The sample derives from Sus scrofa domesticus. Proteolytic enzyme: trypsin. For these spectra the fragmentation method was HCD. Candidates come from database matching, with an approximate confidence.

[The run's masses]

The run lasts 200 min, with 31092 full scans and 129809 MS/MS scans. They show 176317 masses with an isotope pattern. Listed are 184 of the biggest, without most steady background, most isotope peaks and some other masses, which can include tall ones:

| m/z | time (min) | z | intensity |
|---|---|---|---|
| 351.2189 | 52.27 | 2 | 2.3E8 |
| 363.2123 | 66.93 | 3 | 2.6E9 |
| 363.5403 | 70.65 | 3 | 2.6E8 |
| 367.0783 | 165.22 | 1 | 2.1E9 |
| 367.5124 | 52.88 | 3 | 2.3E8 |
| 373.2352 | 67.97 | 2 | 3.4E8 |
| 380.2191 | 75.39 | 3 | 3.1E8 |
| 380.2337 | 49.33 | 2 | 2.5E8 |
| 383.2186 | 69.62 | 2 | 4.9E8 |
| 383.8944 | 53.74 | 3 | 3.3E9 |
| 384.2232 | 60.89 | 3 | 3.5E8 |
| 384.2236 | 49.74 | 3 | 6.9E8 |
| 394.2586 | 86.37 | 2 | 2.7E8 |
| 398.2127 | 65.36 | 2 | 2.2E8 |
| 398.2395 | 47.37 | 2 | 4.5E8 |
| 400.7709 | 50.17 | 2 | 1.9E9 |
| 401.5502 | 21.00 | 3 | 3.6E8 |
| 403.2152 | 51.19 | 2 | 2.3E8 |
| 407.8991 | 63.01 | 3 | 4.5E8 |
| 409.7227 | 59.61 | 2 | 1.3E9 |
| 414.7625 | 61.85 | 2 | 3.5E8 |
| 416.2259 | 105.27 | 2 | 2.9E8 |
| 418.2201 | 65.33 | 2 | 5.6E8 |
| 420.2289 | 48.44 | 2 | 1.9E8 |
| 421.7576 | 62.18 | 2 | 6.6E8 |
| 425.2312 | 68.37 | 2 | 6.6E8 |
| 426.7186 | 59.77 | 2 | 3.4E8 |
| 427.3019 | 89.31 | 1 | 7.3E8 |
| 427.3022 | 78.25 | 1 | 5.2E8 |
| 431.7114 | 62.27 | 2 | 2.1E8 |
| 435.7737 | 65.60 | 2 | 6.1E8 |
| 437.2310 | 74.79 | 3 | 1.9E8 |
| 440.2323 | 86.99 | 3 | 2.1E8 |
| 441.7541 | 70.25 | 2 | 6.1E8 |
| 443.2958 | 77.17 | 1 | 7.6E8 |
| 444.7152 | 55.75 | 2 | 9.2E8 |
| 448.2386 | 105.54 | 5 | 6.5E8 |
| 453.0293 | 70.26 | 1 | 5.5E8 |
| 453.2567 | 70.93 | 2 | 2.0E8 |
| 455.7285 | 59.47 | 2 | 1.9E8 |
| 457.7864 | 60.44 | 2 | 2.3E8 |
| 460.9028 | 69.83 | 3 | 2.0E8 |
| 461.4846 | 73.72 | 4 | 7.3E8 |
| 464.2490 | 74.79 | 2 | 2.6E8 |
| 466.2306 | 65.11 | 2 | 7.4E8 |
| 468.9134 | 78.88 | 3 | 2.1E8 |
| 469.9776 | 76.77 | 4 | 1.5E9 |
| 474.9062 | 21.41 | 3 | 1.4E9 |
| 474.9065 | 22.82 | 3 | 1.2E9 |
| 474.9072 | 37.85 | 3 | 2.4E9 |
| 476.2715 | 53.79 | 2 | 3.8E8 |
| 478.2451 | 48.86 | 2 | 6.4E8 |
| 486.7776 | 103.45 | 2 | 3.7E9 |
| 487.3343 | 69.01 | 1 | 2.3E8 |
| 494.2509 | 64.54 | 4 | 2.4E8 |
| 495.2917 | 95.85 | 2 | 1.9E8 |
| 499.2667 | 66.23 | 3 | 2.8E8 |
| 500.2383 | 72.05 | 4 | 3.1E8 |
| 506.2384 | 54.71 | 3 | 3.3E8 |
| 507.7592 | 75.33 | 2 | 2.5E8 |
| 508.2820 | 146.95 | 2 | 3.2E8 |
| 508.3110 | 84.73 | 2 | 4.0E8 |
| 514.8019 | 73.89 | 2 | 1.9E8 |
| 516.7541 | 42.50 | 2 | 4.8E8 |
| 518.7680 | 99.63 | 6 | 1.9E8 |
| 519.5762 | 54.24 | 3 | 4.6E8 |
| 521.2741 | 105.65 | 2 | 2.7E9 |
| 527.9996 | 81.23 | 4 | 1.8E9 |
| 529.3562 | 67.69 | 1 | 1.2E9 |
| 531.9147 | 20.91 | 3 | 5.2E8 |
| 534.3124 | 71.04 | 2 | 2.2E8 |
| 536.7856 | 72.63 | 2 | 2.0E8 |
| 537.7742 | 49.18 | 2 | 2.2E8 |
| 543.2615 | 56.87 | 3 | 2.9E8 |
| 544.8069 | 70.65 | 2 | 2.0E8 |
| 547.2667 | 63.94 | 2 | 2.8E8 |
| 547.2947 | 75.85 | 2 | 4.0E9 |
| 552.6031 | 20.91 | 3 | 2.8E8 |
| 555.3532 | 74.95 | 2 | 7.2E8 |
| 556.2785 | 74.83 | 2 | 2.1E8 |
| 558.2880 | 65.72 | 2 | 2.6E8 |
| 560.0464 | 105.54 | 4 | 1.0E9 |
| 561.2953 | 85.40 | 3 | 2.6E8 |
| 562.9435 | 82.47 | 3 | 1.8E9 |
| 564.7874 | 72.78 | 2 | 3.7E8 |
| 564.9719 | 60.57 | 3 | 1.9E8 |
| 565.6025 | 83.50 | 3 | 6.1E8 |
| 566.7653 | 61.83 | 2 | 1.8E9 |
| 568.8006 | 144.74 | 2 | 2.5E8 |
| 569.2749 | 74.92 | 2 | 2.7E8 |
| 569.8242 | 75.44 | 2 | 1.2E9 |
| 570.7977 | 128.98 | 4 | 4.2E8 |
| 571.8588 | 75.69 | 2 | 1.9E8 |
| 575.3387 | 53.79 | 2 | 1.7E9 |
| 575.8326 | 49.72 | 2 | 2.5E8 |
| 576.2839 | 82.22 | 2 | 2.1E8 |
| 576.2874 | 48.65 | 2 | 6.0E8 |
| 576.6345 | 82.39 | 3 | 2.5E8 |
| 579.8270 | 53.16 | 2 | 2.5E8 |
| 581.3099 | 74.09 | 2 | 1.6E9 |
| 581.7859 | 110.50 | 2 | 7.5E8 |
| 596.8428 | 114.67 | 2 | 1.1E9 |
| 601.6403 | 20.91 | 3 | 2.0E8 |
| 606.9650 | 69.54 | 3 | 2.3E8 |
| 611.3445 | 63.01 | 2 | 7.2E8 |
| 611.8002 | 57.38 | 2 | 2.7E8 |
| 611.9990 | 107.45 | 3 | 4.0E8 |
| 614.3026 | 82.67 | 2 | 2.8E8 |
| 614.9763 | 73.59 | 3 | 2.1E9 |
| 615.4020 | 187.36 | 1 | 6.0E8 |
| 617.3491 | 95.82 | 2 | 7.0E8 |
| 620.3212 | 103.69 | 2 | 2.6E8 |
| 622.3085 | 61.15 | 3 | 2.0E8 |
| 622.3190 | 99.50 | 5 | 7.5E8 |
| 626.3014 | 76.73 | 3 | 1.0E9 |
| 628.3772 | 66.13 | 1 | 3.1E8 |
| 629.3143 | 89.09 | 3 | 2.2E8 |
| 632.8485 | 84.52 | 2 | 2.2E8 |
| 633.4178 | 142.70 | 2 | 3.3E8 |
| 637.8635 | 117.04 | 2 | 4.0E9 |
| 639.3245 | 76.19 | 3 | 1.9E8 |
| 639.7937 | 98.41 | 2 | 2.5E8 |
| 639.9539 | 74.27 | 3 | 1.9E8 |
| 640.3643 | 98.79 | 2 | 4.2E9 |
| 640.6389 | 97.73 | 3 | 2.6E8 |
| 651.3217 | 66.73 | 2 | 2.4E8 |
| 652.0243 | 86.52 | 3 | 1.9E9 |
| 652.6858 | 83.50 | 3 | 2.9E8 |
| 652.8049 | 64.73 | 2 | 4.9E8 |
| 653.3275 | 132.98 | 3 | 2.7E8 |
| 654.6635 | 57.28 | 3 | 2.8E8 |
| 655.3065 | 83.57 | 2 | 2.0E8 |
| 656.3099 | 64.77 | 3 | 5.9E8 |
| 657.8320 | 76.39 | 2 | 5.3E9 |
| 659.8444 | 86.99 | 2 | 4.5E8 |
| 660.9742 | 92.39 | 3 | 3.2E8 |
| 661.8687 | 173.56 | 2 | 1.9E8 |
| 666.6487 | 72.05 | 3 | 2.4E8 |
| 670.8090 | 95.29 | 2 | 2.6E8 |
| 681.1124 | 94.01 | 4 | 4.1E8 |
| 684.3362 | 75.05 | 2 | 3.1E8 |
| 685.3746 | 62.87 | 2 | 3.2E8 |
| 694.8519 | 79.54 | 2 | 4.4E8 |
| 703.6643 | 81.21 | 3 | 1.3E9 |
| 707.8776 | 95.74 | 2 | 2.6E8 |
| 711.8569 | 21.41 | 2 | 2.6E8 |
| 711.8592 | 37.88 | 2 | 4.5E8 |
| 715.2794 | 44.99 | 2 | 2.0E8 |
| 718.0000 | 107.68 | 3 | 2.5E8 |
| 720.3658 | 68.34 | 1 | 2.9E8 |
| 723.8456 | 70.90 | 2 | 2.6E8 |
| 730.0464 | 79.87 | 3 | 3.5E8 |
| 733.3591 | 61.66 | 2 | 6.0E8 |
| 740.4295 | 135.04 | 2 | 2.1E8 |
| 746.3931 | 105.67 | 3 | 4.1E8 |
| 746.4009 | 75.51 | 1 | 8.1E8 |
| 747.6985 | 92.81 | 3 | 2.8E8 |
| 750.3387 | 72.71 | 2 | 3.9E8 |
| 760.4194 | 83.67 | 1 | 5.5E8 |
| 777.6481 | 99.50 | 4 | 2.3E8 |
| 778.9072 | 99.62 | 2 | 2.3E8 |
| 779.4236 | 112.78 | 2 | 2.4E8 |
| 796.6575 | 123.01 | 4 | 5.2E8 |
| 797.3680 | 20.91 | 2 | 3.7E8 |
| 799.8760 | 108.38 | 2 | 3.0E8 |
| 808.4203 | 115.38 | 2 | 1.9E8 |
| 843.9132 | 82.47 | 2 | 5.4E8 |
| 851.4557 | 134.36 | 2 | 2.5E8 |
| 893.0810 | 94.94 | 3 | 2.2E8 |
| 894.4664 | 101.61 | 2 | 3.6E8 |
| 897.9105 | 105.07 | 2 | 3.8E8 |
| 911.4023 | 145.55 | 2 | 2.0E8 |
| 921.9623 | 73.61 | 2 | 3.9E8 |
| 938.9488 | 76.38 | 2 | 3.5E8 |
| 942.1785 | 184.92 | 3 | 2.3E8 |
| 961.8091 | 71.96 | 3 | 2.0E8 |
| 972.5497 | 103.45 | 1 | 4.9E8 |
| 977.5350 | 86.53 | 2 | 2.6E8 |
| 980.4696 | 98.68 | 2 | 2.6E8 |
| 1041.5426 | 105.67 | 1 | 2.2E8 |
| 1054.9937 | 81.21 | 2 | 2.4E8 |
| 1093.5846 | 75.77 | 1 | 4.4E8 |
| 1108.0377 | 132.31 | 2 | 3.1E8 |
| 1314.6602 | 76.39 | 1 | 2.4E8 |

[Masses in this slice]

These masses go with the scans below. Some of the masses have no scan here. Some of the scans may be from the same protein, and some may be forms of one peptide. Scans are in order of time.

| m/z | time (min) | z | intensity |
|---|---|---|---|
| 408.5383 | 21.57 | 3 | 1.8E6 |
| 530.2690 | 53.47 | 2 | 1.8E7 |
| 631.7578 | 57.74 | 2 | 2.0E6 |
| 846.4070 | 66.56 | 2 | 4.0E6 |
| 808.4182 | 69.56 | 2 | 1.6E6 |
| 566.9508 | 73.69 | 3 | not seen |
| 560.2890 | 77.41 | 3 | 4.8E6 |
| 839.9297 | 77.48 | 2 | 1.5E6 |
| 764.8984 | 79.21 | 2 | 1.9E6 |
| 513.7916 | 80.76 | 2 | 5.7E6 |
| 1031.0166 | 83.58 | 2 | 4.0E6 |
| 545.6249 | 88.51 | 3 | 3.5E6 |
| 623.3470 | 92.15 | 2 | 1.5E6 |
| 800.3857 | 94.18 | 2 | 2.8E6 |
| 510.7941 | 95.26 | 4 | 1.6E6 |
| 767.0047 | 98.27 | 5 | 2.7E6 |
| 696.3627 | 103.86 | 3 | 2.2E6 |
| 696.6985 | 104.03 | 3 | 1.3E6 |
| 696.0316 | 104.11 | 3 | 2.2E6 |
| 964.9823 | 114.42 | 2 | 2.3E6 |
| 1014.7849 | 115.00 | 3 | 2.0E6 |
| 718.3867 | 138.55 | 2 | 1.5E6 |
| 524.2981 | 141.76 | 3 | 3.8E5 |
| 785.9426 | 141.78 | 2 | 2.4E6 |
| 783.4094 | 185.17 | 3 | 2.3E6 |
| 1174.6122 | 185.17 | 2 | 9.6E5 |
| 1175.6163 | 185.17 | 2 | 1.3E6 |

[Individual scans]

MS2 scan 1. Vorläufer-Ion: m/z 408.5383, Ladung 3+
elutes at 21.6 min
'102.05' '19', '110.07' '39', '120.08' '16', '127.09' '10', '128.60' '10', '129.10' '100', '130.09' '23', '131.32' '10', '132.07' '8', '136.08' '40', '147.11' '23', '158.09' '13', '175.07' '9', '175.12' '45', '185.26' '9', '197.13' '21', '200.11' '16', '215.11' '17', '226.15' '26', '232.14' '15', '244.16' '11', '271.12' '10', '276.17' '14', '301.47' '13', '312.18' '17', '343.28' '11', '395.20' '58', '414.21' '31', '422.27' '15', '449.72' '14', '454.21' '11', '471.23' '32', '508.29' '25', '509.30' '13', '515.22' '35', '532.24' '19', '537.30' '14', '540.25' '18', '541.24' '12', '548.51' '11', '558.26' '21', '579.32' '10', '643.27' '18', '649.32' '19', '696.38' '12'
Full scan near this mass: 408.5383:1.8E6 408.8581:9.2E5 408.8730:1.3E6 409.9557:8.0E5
Best hit: GGREDQALYGR selected as M+2
Confidence in the match: almost certain, 99%
From: 2'-deoxynucleoside 5'-phosphate N-hydrolase 1 (DNPH1, A0A8D2AIZ3)
Marked peaks: imm(E) at 102.05, imm(Y) at 136.08, y1-NH3 at 158.09, y1 at 175.12, y2-NH3 at 215.11, y2 at 232.14, y3 at 395.20, b8++ at 414.21, y4 at 508.29, b5 at 515.22, y5 at 579.32, b6 at 643.27

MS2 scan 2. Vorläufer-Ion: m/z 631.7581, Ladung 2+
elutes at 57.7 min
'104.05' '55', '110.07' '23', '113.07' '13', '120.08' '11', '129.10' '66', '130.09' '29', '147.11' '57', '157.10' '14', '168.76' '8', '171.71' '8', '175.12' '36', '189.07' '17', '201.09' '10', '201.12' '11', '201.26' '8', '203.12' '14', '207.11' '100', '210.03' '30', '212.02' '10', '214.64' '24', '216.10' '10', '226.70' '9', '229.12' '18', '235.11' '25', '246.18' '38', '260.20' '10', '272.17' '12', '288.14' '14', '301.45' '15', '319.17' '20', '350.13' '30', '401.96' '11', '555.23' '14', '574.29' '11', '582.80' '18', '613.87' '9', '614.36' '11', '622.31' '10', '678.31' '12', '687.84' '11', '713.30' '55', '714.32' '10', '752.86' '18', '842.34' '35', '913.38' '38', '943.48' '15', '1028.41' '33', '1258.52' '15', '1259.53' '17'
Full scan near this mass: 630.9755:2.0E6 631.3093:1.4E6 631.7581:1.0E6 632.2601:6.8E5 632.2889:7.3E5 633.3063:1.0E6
Best hit: SFDAEGTGYC[Carbamidomethyl]R
Confidence in the match: almost certain, 99%
From: Fatty acid synthase (A0A4X1U8L3)
Marked peaks: imm(F) at 120.08, y1 at 175.12, a2 at 207.11, int GTG at 216.10, b2 at 235.11, b3 at 350.13, y4 at 555.23, y6 at 713.30, y7 at 842.34, y8 at 913.38, y9 at 1028.41

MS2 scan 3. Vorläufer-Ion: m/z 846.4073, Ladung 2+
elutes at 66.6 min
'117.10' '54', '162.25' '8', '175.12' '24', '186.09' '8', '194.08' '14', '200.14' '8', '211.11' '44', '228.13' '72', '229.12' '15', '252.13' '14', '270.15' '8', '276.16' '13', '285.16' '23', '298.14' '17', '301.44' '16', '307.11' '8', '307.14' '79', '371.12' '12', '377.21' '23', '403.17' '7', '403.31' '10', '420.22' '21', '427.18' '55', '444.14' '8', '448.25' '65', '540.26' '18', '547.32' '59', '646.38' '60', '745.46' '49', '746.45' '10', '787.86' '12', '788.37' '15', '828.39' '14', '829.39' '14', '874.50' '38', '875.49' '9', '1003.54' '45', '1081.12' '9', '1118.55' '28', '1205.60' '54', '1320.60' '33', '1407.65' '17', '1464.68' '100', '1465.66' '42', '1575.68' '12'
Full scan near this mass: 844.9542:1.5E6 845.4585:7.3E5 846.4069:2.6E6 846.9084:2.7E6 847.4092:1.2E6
Best hit: VQGSDSDEEVVVATTR
Confidence in the match: almost certain, 99%
From: valine--tRNA ligase (A0A8D1LAQ7)
Marked peaks: y1 at 175.12, int QG at 186.09, a2 at 200.14, b2-NH3 at 211.11, b2 at 228.13, int EV at 229.12, y2 at 276.16, b3 at 285.16, y3 at 377.21, y4 at 448.25, y5 at 547.32, y6 at 646.38, y7 at 745.46, y15-H2O++ at 787.86, y15-NH3++ at 788.37, y8 at 874.50, y9 at 1003.54, y10 at 1118.55, y11 at 1205.60, y12 at 1320.60, y13 at 1407.65, y14 at 1464.68

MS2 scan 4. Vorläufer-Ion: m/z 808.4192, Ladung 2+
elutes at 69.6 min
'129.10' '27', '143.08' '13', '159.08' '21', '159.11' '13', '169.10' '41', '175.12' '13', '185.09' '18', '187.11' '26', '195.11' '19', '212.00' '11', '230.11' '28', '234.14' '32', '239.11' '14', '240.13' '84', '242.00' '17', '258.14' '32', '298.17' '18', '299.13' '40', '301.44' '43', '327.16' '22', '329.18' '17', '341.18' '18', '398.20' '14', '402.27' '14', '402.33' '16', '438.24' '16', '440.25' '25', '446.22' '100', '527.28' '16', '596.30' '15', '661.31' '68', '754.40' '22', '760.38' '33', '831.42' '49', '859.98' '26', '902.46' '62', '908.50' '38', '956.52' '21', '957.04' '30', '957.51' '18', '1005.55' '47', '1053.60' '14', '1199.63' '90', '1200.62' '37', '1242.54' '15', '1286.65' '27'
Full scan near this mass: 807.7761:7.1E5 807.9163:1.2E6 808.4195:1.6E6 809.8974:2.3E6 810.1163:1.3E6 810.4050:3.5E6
Best hit: VSAASPSLAAVSQPDSK selected as M+1
Confidence in the match: almost certain, 99%
From: Glucocorticoid receptor (NR3C1, Q9N1U3)
Marked peaks: y1-H2O at 129.10, int AA at 143.08, int SA at 159.08, a2 at 159.11, b2-H2O at 169.10, int SP at 185.09, b2 at 187.11, int SAA at 230.11, y2 at 234.14, b3-H2O at 240.13, b3 at 258.14, int AASP at 327.16, b4 at 329.18, b5-H2O at 398.20, int PSLAA at 440.25, y4 at 446.22, y6 at 661.31, y7 at 760.38, y8 at 831.42, y9 at 902.46, y12 at 1199.63, y13 at 1286.65

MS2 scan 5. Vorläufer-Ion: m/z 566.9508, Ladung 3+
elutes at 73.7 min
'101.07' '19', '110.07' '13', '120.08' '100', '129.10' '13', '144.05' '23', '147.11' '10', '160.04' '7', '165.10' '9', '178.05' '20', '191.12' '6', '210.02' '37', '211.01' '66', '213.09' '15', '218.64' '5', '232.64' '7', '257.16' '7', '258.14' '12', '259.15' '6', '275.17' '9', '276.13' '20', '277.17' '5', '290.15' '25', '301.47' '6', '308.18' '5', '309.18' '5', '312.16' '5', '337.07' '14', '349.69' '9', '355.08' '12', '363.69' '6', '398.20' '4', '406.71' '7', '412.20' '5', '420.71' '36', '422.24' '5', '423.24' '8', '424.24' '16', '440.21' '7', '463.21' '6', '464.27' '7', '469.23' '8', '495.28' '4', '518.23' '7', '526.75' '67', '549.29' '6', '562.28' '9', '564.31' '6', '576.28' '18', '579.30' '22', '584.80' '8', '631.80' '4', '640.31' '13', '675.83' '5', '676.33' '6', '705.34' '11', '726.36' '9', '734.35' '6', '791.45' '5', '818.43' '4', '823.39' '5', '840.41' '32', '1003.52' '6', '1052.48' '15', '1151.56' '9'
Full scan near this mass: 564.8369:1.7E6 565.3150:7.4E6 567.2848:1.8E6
Best hit: STHHVTAFLDDLSQK
Confidence in the match: almost certain, 99%
From: Neurolysin, mitochondrial (NLN, Q02038)
Marked peaks: imm(Q) at 101.07, imm(H) at 110.07, imm(F) at 120.08, y1-H2O at 129.10, y1 at 147.11, y2-H2O at 257.16, y2 at 275.17, b4 at 463.21, b5 at 562.28, y6 at 705.34, b7 at 734.35, y7 at 818.43

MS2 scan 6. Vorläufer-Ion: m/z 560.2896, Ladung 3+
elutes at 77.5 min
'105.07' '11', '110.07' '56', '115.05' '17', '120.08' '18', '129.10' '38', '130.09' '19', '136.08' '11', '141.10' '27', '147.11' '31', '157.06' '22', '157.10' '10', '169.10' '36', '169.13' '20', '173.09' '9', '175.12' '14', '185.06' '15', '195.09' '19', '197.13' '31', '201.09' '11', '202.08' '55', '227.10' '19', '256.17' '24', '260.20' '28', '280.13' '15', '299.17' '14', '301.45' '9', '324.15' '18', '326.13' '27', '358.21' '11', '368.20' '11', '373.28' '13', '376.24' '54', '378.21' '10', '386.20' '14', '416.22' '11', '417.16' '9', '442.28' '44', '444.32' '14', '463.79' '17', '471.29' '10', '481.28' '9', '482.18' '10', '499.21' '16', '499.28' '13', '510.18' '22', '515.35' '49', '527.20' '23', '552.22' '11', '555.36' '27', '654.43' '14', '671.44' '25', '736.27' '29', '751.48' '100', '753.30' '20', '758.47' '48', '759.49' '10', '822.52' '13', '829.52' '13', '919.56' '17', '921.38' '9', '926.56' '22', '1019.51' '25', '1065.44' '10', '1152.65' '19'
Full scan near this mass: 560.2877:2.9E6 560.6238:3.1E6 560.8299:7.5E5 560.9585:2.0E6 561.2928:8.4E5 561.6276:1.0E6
Best hit: SNMGHPEPASGVAALIK
Confidence in the match: almost certain, 99%
From: Fatty acid synthase (A0A4X1U8L3)
Marked peaks: imm(H) at 110.07, y1-H2O at 129.10, y1-NH3 at 130.09, int PA-CO at 141.10, y1 at 147.11, int GV at 157.10, int PA at 169.10, b2-NH3 at 185.06, int GH at 195.09, b2 at 202.08, int PE at 227.10, int AAL at 256.17, y2 at 260.20, int GVAA at 299.17, int PEP at 324.15, int MGH at 326.13, y3 at 373.28, b8-NH3++ at 417.16, y4 at 444.32, y10++ at 463.79, a5 at 499.21, b5-NH3 at 510.18, y5 at 515.35, b5 at 527.20, y7 at 671.44, b7-NH3 at 736.27, b7 at 753.30, y8 at 758.47, y9 at 829.52, b9 at 921.38, y10 at 926.56, b11 at 1065.44, y12 at 1152.65

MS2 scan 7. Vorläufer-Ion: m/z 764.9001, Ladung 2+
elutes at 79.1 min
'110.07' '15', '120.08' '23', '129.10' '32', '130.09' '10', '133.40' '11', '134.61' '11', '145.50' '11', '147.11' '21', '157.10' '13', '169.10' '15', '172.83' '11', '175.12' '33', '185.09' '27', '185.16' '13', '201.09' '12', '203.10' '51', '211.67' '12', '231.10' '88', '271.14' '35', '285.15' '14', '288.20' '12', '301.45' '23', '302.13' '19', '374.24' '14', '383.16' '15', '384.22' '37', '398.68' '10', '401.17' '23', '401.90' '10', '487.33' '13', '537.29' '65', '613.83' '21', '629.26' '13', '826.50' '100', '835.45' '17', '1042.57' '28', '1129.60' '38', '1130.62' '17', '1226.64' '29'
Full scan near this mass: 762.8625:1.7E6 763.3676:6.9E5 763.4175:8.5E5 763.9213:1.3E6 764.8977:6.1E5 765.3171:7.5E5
Best hit: TEAPSSEPELIQVK selected as M+1
Confidence in the match: almost certain, 99%
From: Amino acid transporter (SLC1A5, F1RM08)
Marked peaks: y1-H2O at 129.10, y1-NH3 at 130.09, y1 at 147.11, int PS-CO at 157.10, int AP at 169.10, int PS at 185.09, int EA at 201.09, a2 at 203.10, b2 at 231.10, b3 at 302.13, y3 at 374.24, int PSSE at 401.17, y4 at 487.33, y11++ at 613.83, y7 at 826.50, y9 at 1042.57, y10 at 1129.60

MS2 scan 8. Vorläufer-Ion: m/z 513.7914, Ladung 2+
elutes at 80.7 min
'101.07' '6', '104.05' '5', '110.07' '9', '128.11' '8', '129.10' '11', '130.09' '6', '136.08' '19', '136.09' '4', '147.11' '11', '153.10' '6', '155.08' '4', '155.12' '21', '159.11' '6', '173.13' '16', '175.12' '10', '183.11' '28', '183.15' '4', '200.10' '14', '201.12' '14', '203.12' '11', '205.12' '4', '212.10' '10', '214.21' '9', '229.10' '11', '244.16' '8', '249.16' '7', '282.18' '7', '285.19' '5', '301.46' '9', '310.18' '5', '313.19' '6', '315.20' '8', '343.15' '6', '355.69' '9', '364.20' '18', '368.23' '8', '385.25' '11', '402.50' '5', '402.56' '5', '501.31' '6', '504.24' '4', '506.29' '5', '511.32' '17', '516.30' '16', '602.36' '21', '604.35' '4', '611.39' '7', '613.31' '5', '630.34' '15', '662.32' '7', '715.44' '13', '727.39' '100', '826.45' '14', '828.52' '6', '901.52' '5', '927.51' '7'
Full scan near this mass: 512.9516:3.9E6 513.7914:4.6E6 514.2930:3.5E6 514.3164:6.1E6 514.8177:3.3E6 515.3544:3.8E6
Best hit: VTVPNMPIR
Confidence in the match: almost certain, 99%
From: Adiponectin (Q6VFT9)
Marked peaks: imm(M) at 104.05, a2 at 173.13, y1 at 175.12, b2-H2O at 183.11, b2 at 201.12, int PN at 212.10, int MP at 229.10, b3-H2O at 282.18, int PNM at 343.15, y6-NH3++ at 355.69, y6++ at 364.20, y3-NH3 at 368.23, y3 at 385.25, y4 at 516.30, y5-NH3 at 613.31, y5 at 630.34, y6 at 727.39, y7 at 826.45, y8 at 927.51

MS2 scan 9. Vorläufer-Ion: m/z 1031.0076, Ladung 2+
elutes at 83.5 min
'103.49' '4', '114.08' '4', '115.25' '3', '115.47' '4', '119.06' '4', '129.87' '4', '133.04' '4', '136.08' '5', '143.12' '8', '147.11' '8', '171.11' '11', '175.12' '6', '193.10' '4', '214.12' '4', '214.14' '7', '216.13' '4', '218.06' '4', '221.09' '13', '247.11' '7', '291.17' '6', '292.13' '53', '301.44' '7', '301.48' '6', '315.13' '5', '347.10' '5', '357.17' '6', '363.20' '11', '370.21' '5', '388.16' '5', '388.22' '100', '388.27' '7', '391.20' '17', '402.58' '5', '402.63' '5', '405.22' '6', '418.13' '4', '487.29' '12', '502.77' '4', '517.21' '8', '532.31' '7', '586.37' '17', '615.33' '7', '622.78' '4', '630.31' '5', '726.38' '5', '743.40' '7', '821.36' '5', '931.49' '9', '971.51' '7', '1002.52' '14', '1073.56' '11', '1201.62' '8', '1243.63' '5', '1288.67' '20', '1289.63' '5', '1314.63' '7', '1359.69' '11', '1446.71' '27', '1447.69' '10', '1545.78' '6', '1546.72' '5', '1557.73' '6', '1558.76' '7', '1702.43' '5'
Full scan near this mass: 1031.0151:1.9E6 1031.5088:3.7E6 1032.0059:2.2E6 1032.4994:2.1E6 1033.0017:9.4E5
Best hit: GYAVLGGEAGSQEVQQVPGSK
Confidence in the match: highly likely, 90%
From: Fatty acid synthase (A0A4X1U8L3)
Marked peaks: imm(Y) at 136.08, y1 at 147.11, a2 at 193.10, y2-H2O at 216.13, b2 at 221.09, y3 at 291.17, b3 at 292.13, int GGEA at 315.13, a4 at 363.20, y4-H2O at 370.21, y4 at 388.22, b4 at 391.20, y5 at 487.29, y7-NH3 at 726.38, y7 at 743.40, y9 at 971.51, y20++ at 1002.52, y12 at 1243.63
Likely co-fragmented peptide: AVEGC[Carbamidomethyl]VSASQAATEDGQLLR (2+), giving b2 at 171.11, y1 at 175.12, b4 at 357.17, b5 at 517.21, y5 at 586.37, y8 at 931.49, y10 at 1073.56, y11 at 1201.62, y13 at 1359.69, y14 at 1446.71, y15 at 1545.78

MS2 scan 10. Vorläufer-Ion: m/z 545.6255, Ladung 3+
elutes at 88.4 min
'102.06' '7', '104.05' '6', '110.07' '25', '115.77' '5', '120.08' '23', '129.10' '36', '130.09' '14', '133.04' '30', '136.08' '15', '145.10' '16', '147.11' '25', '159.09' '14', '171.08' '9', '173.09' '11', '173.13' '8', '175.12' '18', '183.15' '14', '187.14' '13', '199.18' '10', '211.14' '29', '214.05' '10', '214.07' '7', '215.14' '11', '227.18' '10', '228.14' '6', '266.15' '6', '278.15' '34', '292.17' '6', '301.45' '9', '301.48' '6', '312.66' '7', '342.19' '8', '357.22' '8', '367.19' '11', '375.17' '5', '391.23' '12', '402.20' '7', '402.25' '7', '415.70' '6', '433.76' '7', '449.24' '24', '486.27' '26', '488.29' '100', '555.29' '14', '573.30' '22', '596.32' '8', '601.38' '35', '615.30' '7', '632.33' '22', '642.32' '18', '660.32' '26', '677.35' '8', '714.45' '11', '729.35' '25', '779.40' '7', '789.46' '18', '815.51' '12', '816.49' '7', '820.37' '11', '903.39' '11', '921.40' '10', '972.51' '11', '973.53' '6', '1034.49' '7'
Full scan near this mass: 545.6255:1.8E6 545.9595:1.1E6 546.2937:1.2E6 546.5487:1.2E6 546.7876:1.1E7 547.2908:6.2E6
Best hit: RSLESSC[Carbamidomethyl]TIIPLMK
Confidence in the match: almost certain, 99%
From: Fatty acid synthase (A0A4X1U8L3)
Marked peaks: imm(E) at 102.06, imm(M) at 104.05, y1-H2O at 129.10, y1-NH3 at 130.09, imm(C(cam)) at 133.04, y1 at 147.11, int IP-CO at 183.15, int TI-CO at 187.14, int II-CO at 199.18, int IP at 211.14, int TI at 215.14, int II at 227.18, y2 at 278.15, int PLM at 342.19, b3 at 357.22, int C[Carbamidomethyl]TI at 375.17, y3 at 391.23, b4 at 486.27, y4 at 488.29, b5-H2O at 555.29, b5 at 573.30, y5 at 601.38, a6 at 632.33, b6-H2O at 642.32, b6 at 660.32, y6 at 714.45, y7 at 815.51, b7 at 820.37, b8-H2O at 903.39, b8 at 921.40, b9 at 1034.49

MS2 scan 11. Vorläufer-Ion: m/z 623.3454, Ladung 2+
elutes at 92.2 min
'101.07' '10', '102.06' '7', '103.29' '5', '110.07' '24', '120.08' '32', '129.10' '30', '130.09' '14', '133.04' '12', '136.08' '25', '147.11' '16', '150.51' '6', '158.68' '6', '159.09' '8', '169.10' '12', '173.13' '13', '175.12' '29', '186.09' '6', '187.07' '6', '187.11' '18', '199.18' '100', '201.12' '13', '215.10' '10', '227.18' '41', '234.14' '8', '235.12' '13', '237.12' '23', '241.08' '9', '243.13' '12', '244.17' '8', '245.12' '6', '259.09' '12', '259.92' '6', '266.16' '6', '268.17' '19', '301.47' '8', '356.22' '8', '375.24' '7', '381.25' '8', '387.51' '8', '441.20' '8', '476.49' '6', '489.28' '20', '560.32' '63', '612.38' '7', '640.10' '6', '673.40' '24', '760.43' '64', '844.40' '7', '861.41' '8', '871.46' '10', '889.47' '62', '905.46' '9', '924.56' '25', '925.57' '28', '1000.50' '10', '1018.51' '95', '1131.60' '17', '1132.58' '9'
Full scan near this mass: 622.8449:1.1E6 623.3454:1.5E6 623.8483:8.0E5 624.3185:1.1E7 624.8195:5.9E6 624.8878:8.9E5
Best hit: LLEESIANLSR selected as M+1
Confidence in the match: almost certain, 99%
From: Glucocorticoid receptor (NR3C1, Q9N1U3)
Marked peaks: imm(E) at 102.06, int SI-CO at 173.13, y1 at 175.12, int AN at 186.09, a2 at 199.18, int SI at 201.12, b2 at 227.18, int EE-H2O at 241.08, int LE at 243.13, y2-NH3 at 245.12, int EE at 259.09, b3 at 356.22, y3 at 375.24, y4 at 489.28, y5 at 560.32, y6 at 673.40, y7 at 760.43, y8-H2O at 871.46, y8 at 889.47, y9-H2O at 1000.50, y9 at 1018.51, y10 at 1131.60

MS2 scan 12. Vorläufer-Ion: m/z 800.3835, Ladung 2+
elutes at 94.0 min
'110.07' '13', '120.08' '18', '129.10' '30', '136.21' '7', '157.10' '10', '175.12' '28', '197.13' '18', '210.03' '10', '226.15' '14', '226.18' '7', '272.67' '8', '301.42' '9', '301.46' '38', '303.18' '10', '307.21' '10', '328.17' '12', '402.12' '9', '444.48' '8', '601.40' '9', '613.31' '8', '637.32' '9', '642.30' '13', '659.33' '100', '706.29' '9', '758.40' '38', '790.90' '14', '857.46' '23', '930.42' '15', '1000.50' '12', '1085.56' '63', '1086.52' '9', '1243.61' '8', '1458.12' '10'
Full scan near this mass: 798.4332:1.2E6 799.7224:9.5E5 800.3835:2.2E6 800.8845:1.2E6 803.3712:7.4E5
Best hit: GVEDNPMVVPLC[Carbamidomethyl]NR
Confidence in the match: highly likely, 90%
From: valine--tRNA ligase (A0A8D1LAQ7)
Marked peaks: a2 at 129.10, b2 at 157.10, y1 at 175.12, int VP at 197.13, int PMV at 328.17, y5-NH3 at 642.30, y5 at 659.33, y6 at 758.40, y7 at 857.46, y9 at 1085.56

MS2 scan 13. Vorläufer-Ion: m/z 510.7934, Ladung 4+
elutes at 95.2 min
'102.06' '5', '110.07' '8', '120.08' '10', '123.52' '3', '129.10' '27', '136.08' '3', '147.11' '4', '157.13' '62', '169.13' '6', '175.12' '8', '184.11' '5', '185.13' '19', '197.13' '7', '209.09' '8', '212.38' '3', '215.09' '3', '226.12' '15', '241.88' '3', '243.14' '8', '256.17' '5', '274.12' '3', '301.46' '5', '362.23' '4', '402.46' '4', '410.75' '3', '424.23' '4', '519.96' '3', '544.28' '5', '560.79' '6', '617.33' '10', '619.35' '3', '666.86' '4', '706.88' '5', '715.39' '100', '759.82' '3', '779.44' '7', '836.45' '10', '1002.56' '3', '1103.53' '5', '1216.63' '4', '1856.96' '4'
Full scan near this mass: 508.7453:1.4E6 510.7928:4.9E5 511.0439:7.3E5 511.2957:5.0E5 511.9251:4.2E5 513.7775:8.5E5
Best hit: AIALNKPVLC[Carbamidomethyl]LFRPQSGR
Confidence in the match: almost certain, 99%
From: 2'-deoxynucleoside 5'-phosphate N-hydrolase 1 (DNPH1, A0A8D2AIZ3)
Marked peaks: imm(F) at 120.08, a2 at 157.13, int PV-CO at 169.13, y1 at 175.12, b2 at 185.13, int PV at 197.13, int PQ at 226.12, int NK at 243.14, b3 at 256.17, int LC[Carbamidomethyl] at 274.12, y7++ at 424.23, y13+++ at 519.96, y5 at 544.28, y9++ at 560.79, y10++ at 617.33, y16+++ at 619.35, y11++ at 666.86, y12-NH3++ at 706.88, y12++ at 715.39, y13++ at 779.44, y14++ at 836.45, y9-NH3 at 1103.53, y10-NH3 at 1216.63

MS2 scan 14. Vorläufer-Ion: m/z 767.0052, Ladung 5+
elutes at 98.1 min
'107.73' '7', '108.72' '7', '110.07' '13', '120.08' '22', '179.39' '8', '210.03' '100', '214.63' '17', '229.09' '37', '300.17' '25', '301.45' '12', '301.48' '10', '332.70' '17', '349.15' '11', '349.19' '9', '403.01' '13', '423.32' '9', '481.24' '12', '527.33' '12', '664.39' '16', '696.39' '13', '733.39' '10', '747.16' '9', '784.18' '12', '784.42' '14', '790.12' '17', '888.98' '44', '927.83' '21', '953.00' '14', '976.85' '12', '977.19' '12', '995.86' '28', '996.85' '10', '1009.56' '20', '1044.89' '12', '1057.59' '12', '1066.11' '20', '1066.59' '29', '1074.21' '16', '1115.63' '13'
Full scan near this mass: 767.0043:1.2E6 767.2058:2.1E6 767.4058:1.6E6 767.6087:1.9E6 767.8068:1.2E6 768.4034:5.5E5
Best hit: GGNVGINSFGFGGSNVHVILQPNSRPAPPPAQHAALPR
Confidence in the match: highly likely, 90%
From: Fatty acid synthase (A0A4X1U8L3)
Marked peaks: imm(H) at 110.07, imm(F) at 120.08, b3 at 229.09, y6++ at 332.70, int NSF at 349.15, b6-NH3 at 481.24, y5 at 527.33, y6 at 664.39, y17++ at 888.98, y27+++ at 927.83, y18++ at 953.00, y28+++ at 976.85, y29+++ at 995.86, y19++ at 1009.56, y30+++ at 1044.89, y10 at 1057.59, y20++ at 1066.11, y21++ at 1115.63

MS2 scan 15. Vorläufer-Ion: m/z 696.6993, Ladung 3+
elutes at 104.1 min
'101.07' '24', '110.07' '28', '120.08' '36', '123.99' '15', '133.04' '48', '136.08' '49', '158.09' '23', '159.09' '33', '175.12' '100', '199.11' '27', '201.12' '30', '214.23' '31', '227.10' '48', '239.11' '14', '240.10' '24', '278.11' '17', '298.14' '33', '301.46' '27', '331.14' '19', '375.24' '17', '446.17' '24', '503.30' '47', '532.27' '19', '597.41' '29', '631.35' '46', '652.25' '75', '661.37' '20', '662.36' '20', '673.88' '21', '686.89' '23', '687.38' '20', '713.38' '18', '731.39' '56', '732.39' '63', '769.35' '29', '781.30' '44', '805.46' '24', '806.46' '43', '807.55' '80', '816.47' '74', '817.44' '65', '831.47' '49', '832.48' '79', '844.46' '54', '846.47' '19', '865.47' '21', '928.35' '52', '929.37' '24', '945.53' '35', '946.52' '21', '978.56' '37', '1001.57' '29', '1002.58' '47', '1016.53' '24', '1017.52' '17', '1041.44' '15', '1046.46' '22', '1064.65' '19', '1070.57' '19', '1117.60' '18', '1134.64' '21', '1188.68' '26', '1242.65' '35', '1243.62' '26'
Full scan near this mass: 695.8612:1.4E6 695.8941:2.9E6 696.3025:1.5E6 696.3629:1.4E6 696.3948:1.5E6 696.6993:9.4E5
Best hit: RWLSTSIPEAQWQGSLAR selected as M+2
Confidence in the match: highly likely, 90%
From: Fatty acid synthase (A0A4X1U8L3)
Marked peaks: imm(Q) at 101.07, y1-NH3 at 158.09, imm(W) at 159.09, y1 at 175.12, int PEA at 298.14, y5 at 503.30, y6 at 631.35, b6-H2O at 713.38, b6 at 731.39, b6 M+1 at 732.39, a7 at 816.47, y7 at 817.44, b7 at 844.46, y9 at 1016.53, b9 at 1070.57, y11 at 1242.65

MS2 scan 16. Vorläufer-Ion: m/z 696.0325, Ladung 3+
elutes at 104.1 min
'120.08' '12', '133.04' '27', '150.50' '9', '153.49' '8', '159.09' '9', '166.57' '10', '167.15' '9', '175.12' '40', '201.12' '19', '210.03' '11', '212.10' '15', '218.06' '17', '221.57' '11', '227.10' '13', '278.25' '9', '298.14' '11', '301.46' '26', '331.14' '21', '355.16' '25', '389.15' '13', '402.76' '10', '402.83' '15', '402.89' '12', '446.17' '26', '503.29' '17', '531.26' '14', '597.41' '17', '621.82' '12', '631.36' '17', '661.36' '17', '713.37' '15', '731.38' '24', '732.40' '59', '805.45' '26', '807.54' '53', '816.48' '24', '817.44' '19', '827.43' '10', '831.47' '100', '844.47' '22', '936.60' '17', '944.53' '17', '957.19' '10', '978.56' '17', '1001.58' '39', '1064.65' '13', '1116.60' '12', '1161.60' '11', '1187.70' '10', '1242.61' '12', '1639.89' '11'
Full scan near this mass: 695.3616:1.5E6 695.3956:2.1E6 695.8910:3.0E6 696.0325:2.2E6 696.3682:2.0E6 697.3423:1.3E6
Best hit: RWLSTSIPEAQWQGSLAR
Confidence in the match: highly likely, 90%
From: Fatty acid synthase (A0A4X1U8L3)
Marked peaks: imm(W) at 159.09, y1 at 175.12, int PEA at 298.14, y5 at 503.29, y11++ at 621.82, y6 at 631.36, b6-H2O at 713.37, b6 at 731.38, a7 at 816.48, y7 at 817.44, b7-NH3 at 827.43, b7 at 844.47, y11 at 1242.61

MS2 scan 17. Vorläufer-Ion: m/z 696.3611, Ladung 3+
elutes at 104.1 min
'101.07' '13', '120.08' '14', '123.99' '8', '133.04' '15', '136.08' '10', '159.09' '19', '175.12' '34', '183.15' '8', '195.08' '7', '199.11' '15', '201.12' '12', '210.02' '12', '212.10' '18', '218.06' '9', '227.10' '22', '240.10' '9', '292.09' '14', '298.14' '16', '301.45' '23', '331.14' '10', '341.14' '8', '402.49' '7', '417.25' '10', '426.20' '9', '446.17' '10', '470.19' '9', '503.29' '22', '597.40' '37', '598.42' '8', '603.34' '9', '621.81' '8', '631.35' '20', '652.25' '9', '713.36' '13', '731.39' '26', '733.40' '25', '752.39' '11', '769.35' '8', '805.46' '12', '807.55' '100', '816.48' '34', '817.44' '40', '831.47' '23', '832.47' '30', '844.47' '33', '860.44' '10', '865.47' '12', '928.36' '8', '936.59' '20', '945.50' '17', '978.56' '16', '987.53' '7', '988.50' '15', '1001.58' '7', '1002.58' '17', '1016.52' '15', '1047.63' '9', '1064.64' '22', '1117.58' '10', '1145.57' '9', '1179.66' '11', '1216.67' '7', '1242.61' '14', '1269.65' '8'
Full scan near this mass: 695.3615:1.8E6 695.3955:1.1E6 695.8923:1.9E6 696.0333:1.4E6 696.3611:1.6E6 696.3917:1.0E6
Best hit: RWLSTSIPEAQWQGSLAR selected as M+1
Confidence in the match: highly likely, 90%
From: Fatty acid synthase (A0A4X1U8L3)
Marked peaks: imm(Q) at 101.07, imm(W) at 159.09, y1 at 175.12, int PEA at 298.14, int PEAQ at 426.20, y5 at 503.29, y11++ at 621.81, y6 at 631.35, b6-H2O at 713.36, b6 at 731.39, a7 at 816.48, y7 at 817.44, b7 at 844.47, y8 at 945.50, y9 at 1016.52, y10 at 1145.57, y11 at 1242.61, b11 at 1269.65

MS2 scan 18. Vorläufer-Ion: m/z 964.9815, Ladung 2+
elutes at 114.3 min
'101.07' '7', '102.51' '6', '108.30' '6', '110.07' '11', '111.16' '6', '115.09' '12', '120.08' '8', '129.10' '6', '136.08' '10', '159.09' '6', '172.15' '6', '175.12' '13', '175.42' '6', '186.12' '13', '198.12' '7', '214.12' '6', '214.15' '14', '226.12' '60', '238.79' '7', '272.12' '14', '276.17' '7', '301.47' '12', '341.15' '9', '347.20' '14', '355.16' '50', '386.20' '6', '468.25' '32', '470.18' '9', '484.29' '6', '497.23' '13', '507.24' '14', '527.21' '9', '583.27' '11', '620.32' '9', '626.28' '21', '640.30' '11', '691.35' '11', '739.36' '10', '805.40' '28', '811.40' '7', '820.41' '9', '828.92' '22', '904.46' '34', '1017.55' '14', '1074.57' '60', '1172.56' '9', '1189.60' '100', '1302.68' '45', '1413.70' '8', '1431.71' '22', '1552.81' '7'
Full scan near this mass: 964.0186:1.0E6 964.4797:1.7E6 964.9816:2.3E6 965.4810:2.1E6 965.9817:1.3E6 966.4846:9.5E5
Best hit: VGDPQELN[Deamidated]GIVNALC[Carbamidomethyl]ATR selected as M+1
Confidence in the match: highly likely, 90%
From: Fatty acid synthase (A0A4X1U8L3)
Marked peaks: imm(Q) at 101.07, a2 at 129.10, y1 at 175.12, int VN-CO at 186.12, int PQ-CO at 198.12, int VN at 214.12, int PQ at 226.12, b3 at 272.12, y2 at 276.17, int DPQ at 341.15, y3 at 347.20, int PQE at 355.16, int PQEL at 468.25, b5 at 497.23, y4 at 507.24, int PQELN[Deamidated] at 583.27, y5 at 620.32, b6 at 626.28, y6 at 691.35, b7 at 739.36, y7 at 805.40, y15-NH3++ at 820.41, y15++ at 828.92, y8 at 904.46, y9 at 1017.55, y10 at 1074.57, y11-NH3 at 1172.56, y11 at 1189.60, y12 at 1302.68, y13-H2O at 1413.70

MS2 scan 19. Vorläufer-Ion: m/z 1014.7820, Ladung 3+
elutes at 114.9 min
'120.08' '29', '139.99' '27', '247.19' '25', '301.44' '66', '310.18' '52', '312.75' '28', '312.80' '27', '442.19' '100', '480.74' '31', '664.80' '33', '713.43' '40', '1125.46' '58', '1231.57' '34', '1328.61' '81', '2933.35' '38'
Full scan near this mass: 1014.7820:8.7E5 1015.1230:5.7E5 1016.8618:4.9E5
Best hit: WDHSQAWDVPSAADFPSGSSC[Carbamidomethyl]SSVAVYK selected as M+1
Confidence in the match: about even, 60%
From: Fatty acid synthase (A0A4X1U8L3), if the peptide is right
Marked peaks: imm(F) at 120.08, y2 at 310.18, int PSAAD at 442.19, y13++ at 664.80, b9 at 1125.46, y12 at 1231.57, y13 at 1328.61

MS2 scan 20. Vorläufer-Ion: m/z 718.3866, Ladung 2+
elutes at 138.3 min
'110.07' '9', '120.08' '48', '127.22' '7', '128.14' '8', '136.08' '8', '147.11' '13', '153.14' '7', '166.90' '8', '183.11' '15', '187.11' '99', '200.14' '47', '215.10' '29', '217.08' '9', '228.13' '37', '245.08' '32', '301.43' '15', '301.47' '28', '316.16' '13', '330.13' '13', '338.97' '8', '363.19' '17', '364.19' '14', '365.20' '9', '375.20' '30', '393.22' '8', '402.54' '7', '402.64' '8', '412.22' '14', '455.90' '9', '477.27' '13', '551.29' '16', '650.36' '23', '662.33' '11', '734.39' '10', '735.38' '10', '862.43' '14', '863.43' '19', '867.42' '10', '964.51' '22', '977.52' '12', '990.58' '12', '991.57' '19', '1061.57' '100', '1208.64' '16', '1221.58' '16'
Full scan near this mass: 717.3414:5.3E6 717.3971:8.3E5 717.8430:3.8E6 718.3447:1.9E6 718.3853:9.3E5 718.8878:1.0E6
Best hit: NLFPSNLVSAAFR
Confidence in the match: almost certain, 99%
From: Amino acid transporter (SLC1A5, F1RM08)
Marked peaks: imm(F) at 120.08, a2 at 200.14, b2 at 228.13, b3 at 375.20, y3 at 393.22, int PSNL at 412.22, y5 at 551.29, y6 at 650.36, y10 at 1061.57, y11 at 1208.64

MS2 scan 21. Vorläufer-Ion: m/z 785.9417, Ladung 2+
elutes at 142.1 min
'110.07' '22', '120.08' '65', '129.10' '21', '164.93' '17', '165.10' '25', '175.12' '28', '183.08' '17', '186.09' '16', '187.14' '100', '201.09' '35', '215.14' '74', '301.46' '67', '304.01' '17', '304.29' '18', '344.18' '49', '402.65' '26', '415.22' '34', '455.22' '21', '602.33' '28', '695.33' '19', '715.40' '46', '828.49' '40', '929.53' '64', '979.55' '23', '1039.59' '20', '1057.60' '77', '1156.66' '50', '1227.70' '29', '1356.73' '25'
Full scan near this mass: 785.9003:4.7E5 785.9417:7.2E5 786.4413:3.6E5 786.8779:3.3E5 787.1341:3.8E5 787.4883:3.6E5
Best hit: TLEAVQTLLEQGLR
Confidence in the match: almost certain, 99%
From: Fatty acid synthase (A0A4X1U8L3)
Marked peaks: y1 at 175.12, int EA-H2O at 183.08, int QG at 186.09, a2 at 187.14, int EA at 201.09, b2 at 215.14, b3 at 344.18, b4 at 415.22, y5 at 602.33, y6 at 715.40, y7 at 828.49, y8 at 929.53, y9-H2O at 1039.59, y9 at 1057.60, y10 at 1156.66, y11 at 1227.70, y12 at 1356.73

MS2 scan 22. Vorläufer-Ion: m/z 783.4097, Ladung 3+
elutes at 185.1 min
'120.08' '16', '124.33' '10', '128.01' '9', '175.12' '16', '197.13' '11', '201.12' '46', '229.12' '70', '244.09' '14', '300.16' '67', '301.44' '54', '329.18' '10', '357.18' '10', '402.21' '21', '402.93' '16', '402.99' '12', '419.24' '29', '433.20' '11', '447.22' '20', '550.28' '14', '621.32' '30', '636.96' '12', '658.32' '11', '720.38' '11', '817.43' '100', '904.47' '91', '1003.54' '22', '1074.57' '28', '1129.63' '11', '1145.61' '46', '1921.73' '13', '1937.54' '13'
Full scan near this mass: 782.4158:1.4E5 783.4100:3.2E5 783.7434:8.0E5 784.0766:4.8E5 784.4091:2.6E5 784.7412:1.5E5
Best hit: DLAFVGMLNEIAAVSPVAMPFR
Confidence in the match: almost certain, 99%
From: Fatty acid synthase (A0A4X1U8L3)
Marked peaks: imm(F) at 120.08, y1 at 175.12, int PV at 197.13, a2 at 201.12, b2 at 229.12, b3 at 300.16, int LNE at 357.18, y3-NH3 at 402.21, y3 at 419.24, b4 at 447.22, y4 at 550.28, y5 at 621.32, y6 at 720.38, y7 at 817.43, y8 at 904.47, y9 at 1003.54, y10 at 1074.57, y11 at 1145.61

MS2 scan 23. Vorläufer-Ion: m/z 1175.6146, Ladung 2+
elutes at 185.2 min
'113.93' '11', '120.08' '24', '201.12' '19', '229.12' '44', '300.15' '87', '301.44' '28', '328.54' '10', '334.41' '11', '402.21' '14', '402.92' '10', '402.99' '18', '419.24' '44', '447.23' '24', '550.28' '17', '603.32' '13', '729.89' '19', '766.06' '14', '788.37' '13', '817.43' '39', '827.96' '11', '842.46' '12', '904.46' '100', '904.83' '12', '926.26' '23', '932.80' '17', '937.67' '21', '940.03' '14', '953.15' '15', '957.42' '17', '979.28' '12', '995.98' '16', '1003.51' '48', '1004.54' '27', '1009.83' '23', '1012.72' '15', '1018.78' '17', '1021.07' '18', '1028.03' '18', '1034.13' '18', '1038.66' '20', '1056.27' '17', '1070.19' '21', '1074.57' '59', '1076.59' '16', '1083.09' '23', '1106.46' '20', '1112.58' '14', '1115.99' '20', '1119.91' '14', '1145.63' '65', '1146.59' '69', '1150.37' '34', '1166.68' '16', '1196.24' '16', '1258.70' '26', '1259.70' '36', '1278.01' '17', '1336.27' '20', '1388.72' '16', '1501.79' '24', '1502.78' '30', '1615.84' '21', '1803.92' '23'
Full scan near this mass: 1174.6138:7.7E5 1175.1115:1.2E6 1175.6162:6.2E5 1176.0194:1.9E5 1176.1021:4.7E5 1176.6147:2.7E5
Best hit: DLAFVGMLNEIAAVSPVAMPFR selected as M+2
Confidence in the match: about even, 60%
Close rivals: DLAFVGMLN[Deamidated]EIAAVSPVAMPFR selected as M+1 (about even, 40%)
From: Fatty acid synthase (A0A4X1U8L3)
Marked peaks, taking the likeliest candidate: imm(F) at 120.08, a2 at 201.12, b2 at 229.12, b3 at 300.15, y3-NH3 at 402.21, y3 at 419.24, b4 at 447.23, y4 at 550.28, b6 at 603.32, y7 at 817.43, y8 at 904.46, y10 at 1074.57, y11 at 1145.63, y12 at 1258.70, y12 M+1 at 1259.70, y14 at 1501.79

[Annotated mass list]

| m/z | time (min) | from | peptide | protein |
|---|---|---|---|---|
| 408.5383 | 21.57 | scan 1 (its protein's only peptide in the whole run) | GGREDQALYGR selected as M+2 | DNPH1 (rests on one peptide) |
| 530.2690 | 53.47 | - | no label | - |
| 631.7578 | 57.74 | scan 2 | SFDAEGTGYC[Carbamidomethyl]R | Fatty acid synthase (A0A4X1U8L3) |
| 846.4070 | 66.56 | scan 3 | VQGSDSDEEVVVATTR | valine--tRNA ligase (A0A8D1LAQ7) |
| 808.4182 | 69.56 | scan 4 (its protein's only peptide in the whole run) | VSAASPSLAAVSQPDSK selected as M+1 | NR3C1 (rests on one peptide) |
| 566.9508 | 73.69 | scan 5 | STHHVTAFLDDLSQK | NLN |
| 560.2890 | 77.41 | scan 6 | SNMGHPEPASGVAALIK | Fatty acid synthase (A0A4X1U8L3) |
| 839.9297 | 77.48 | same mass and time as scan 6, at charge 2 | SNMGHPEPASGVAALIK | Fatty acid synthase (A0A4X1U8L3) |
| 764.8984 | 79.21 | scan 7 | TEAPSSEPELIQVK selected as M+1 | SLC1A5 |
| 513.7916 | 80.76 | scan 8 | VTVPNMPIR | Adiponectin (Q6VFT9) |
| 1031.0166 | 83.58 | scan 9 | GYAVLGGEAGSQEVQQVPGSK | Fatty acid synthase (A0A4X1U8L3) |
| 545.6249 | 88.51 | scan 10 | RSLESSC[Carbamidomethyl]TIIPLMK | Fatty acid synthase (A0A4X1U8L3) |
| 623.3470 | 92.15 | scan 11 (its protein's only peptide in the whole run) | LLEESIANLSR selected as M+1 | NR3C1 (rests on one peptide) |
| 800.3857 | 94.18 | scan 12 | GVEDNPMVVPLC[Carbamidomethyl]NR | valine--tRNA ligase (A0A8D1LAQ7) |
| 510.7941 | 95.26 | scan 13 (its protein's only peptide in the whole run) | AIALNKPVLC[Carbamidomethyl]LFRPQSGR | DNPH1 (rests on one peptide) |
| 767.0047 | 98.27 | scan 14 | GGNVGINSFGFGGSNVHVILQPNSRPAPPPAQHAALPR | Fatty acid synthase (A0A4X1U8L3) |
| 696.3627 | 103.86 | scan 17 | RWLSTSIPEAQWQGSLAR selected as M+1 | Fatty acid synthase (A0A4X1U8L3) |
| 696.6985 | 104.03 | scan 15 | RWLSTSIPEAQWQGSLAR selected as M+2 | Fatty acid synthase (A0A4X1U8L3) |
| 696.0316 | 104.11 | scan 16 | RWLSTSIPEAQWQGSLAR | Fatty acid synthase (A0A4X1U8L3) |
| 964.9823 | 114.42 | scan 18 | VGDPQELN[Deamidated]GIVNALC[Carbamidomethyl]ATR selected as M+1 | Fatty acid synthase (A0A4X1U8L3) |
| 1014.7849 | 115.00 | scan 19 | WDHSQAWDVPSAADFPSGSSC[Carbamidomethyl]SSVAVYK selected as M+1 (uncertain) | Fatty acid synthase (A0A4X1U8L3), if the peptide is right |
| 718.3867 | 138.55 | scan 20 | NLFPSNLVSAAFR | SLC1A5 |
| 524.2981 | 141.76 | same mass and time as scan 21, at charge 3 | TLEAVQTLLEQGLR | Fatty acid synthase (A0A4X1U8L3) |
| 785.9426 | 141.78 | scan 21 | TLEAVQTLLEQGLR | Fatty acid synthase (A0A4X1U8L3) |
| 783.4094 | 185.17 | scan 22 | DLAFVGMLNEIAAVSPVAMPFR | Fatty acid synthase (A0A4X1U8L3) |
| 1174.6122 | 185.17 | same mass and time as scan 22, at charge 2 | DLAFVGMLNEIAAVSPVAMPFR | Fatty acid synthase (A0A4X1U8L3) |
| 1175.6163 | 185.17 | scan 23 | DLAFVGMLNEIAAVSPVAMPFR selected as M+2 (uncertain) | Fatty acid synthase (A0A4X1U8L3) |

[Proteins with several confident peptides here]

- Scans 1 and 13: 2 peptides of 2'-deoxynucleoside 5'-phosphate N-hydrolase 1 (DNPH1, A0A8D2AIZ3). These scans cover residues 39-49 and 116-133 of its 182 residues.
- Scans 2, 6, 9, 10, 14, 15, 16, 17, 18, 21, 22 and 23: 9 peptides of Fatty acid synthase (A0A4X1U8L3). These scans cover residues 214-224, 299-316, 327-343, 385-422, 430-443, 447-489, 739-756 and 801-814 of its 2540 residues. Scan 19 may belong here too.
- Scans 3 and 12: 2 peptides of valine--tRNA ligase (A0A8D1LAQ7). These scans cover residues 523-538 and 653-666 of its 1340 residues.
- Scans 4 and 11: 2 peptides of Glucocorticoid receptor (NR3C1, Q9N1U3). These scans cover residues 42-58 and 122-132 of its 782 residues.
- Scans 7 and 20: 2 peptides of Amino acid transporter (SLC1A5, F1RM08). These scans cover residues 191-203 and 490-503 of its 541 residues.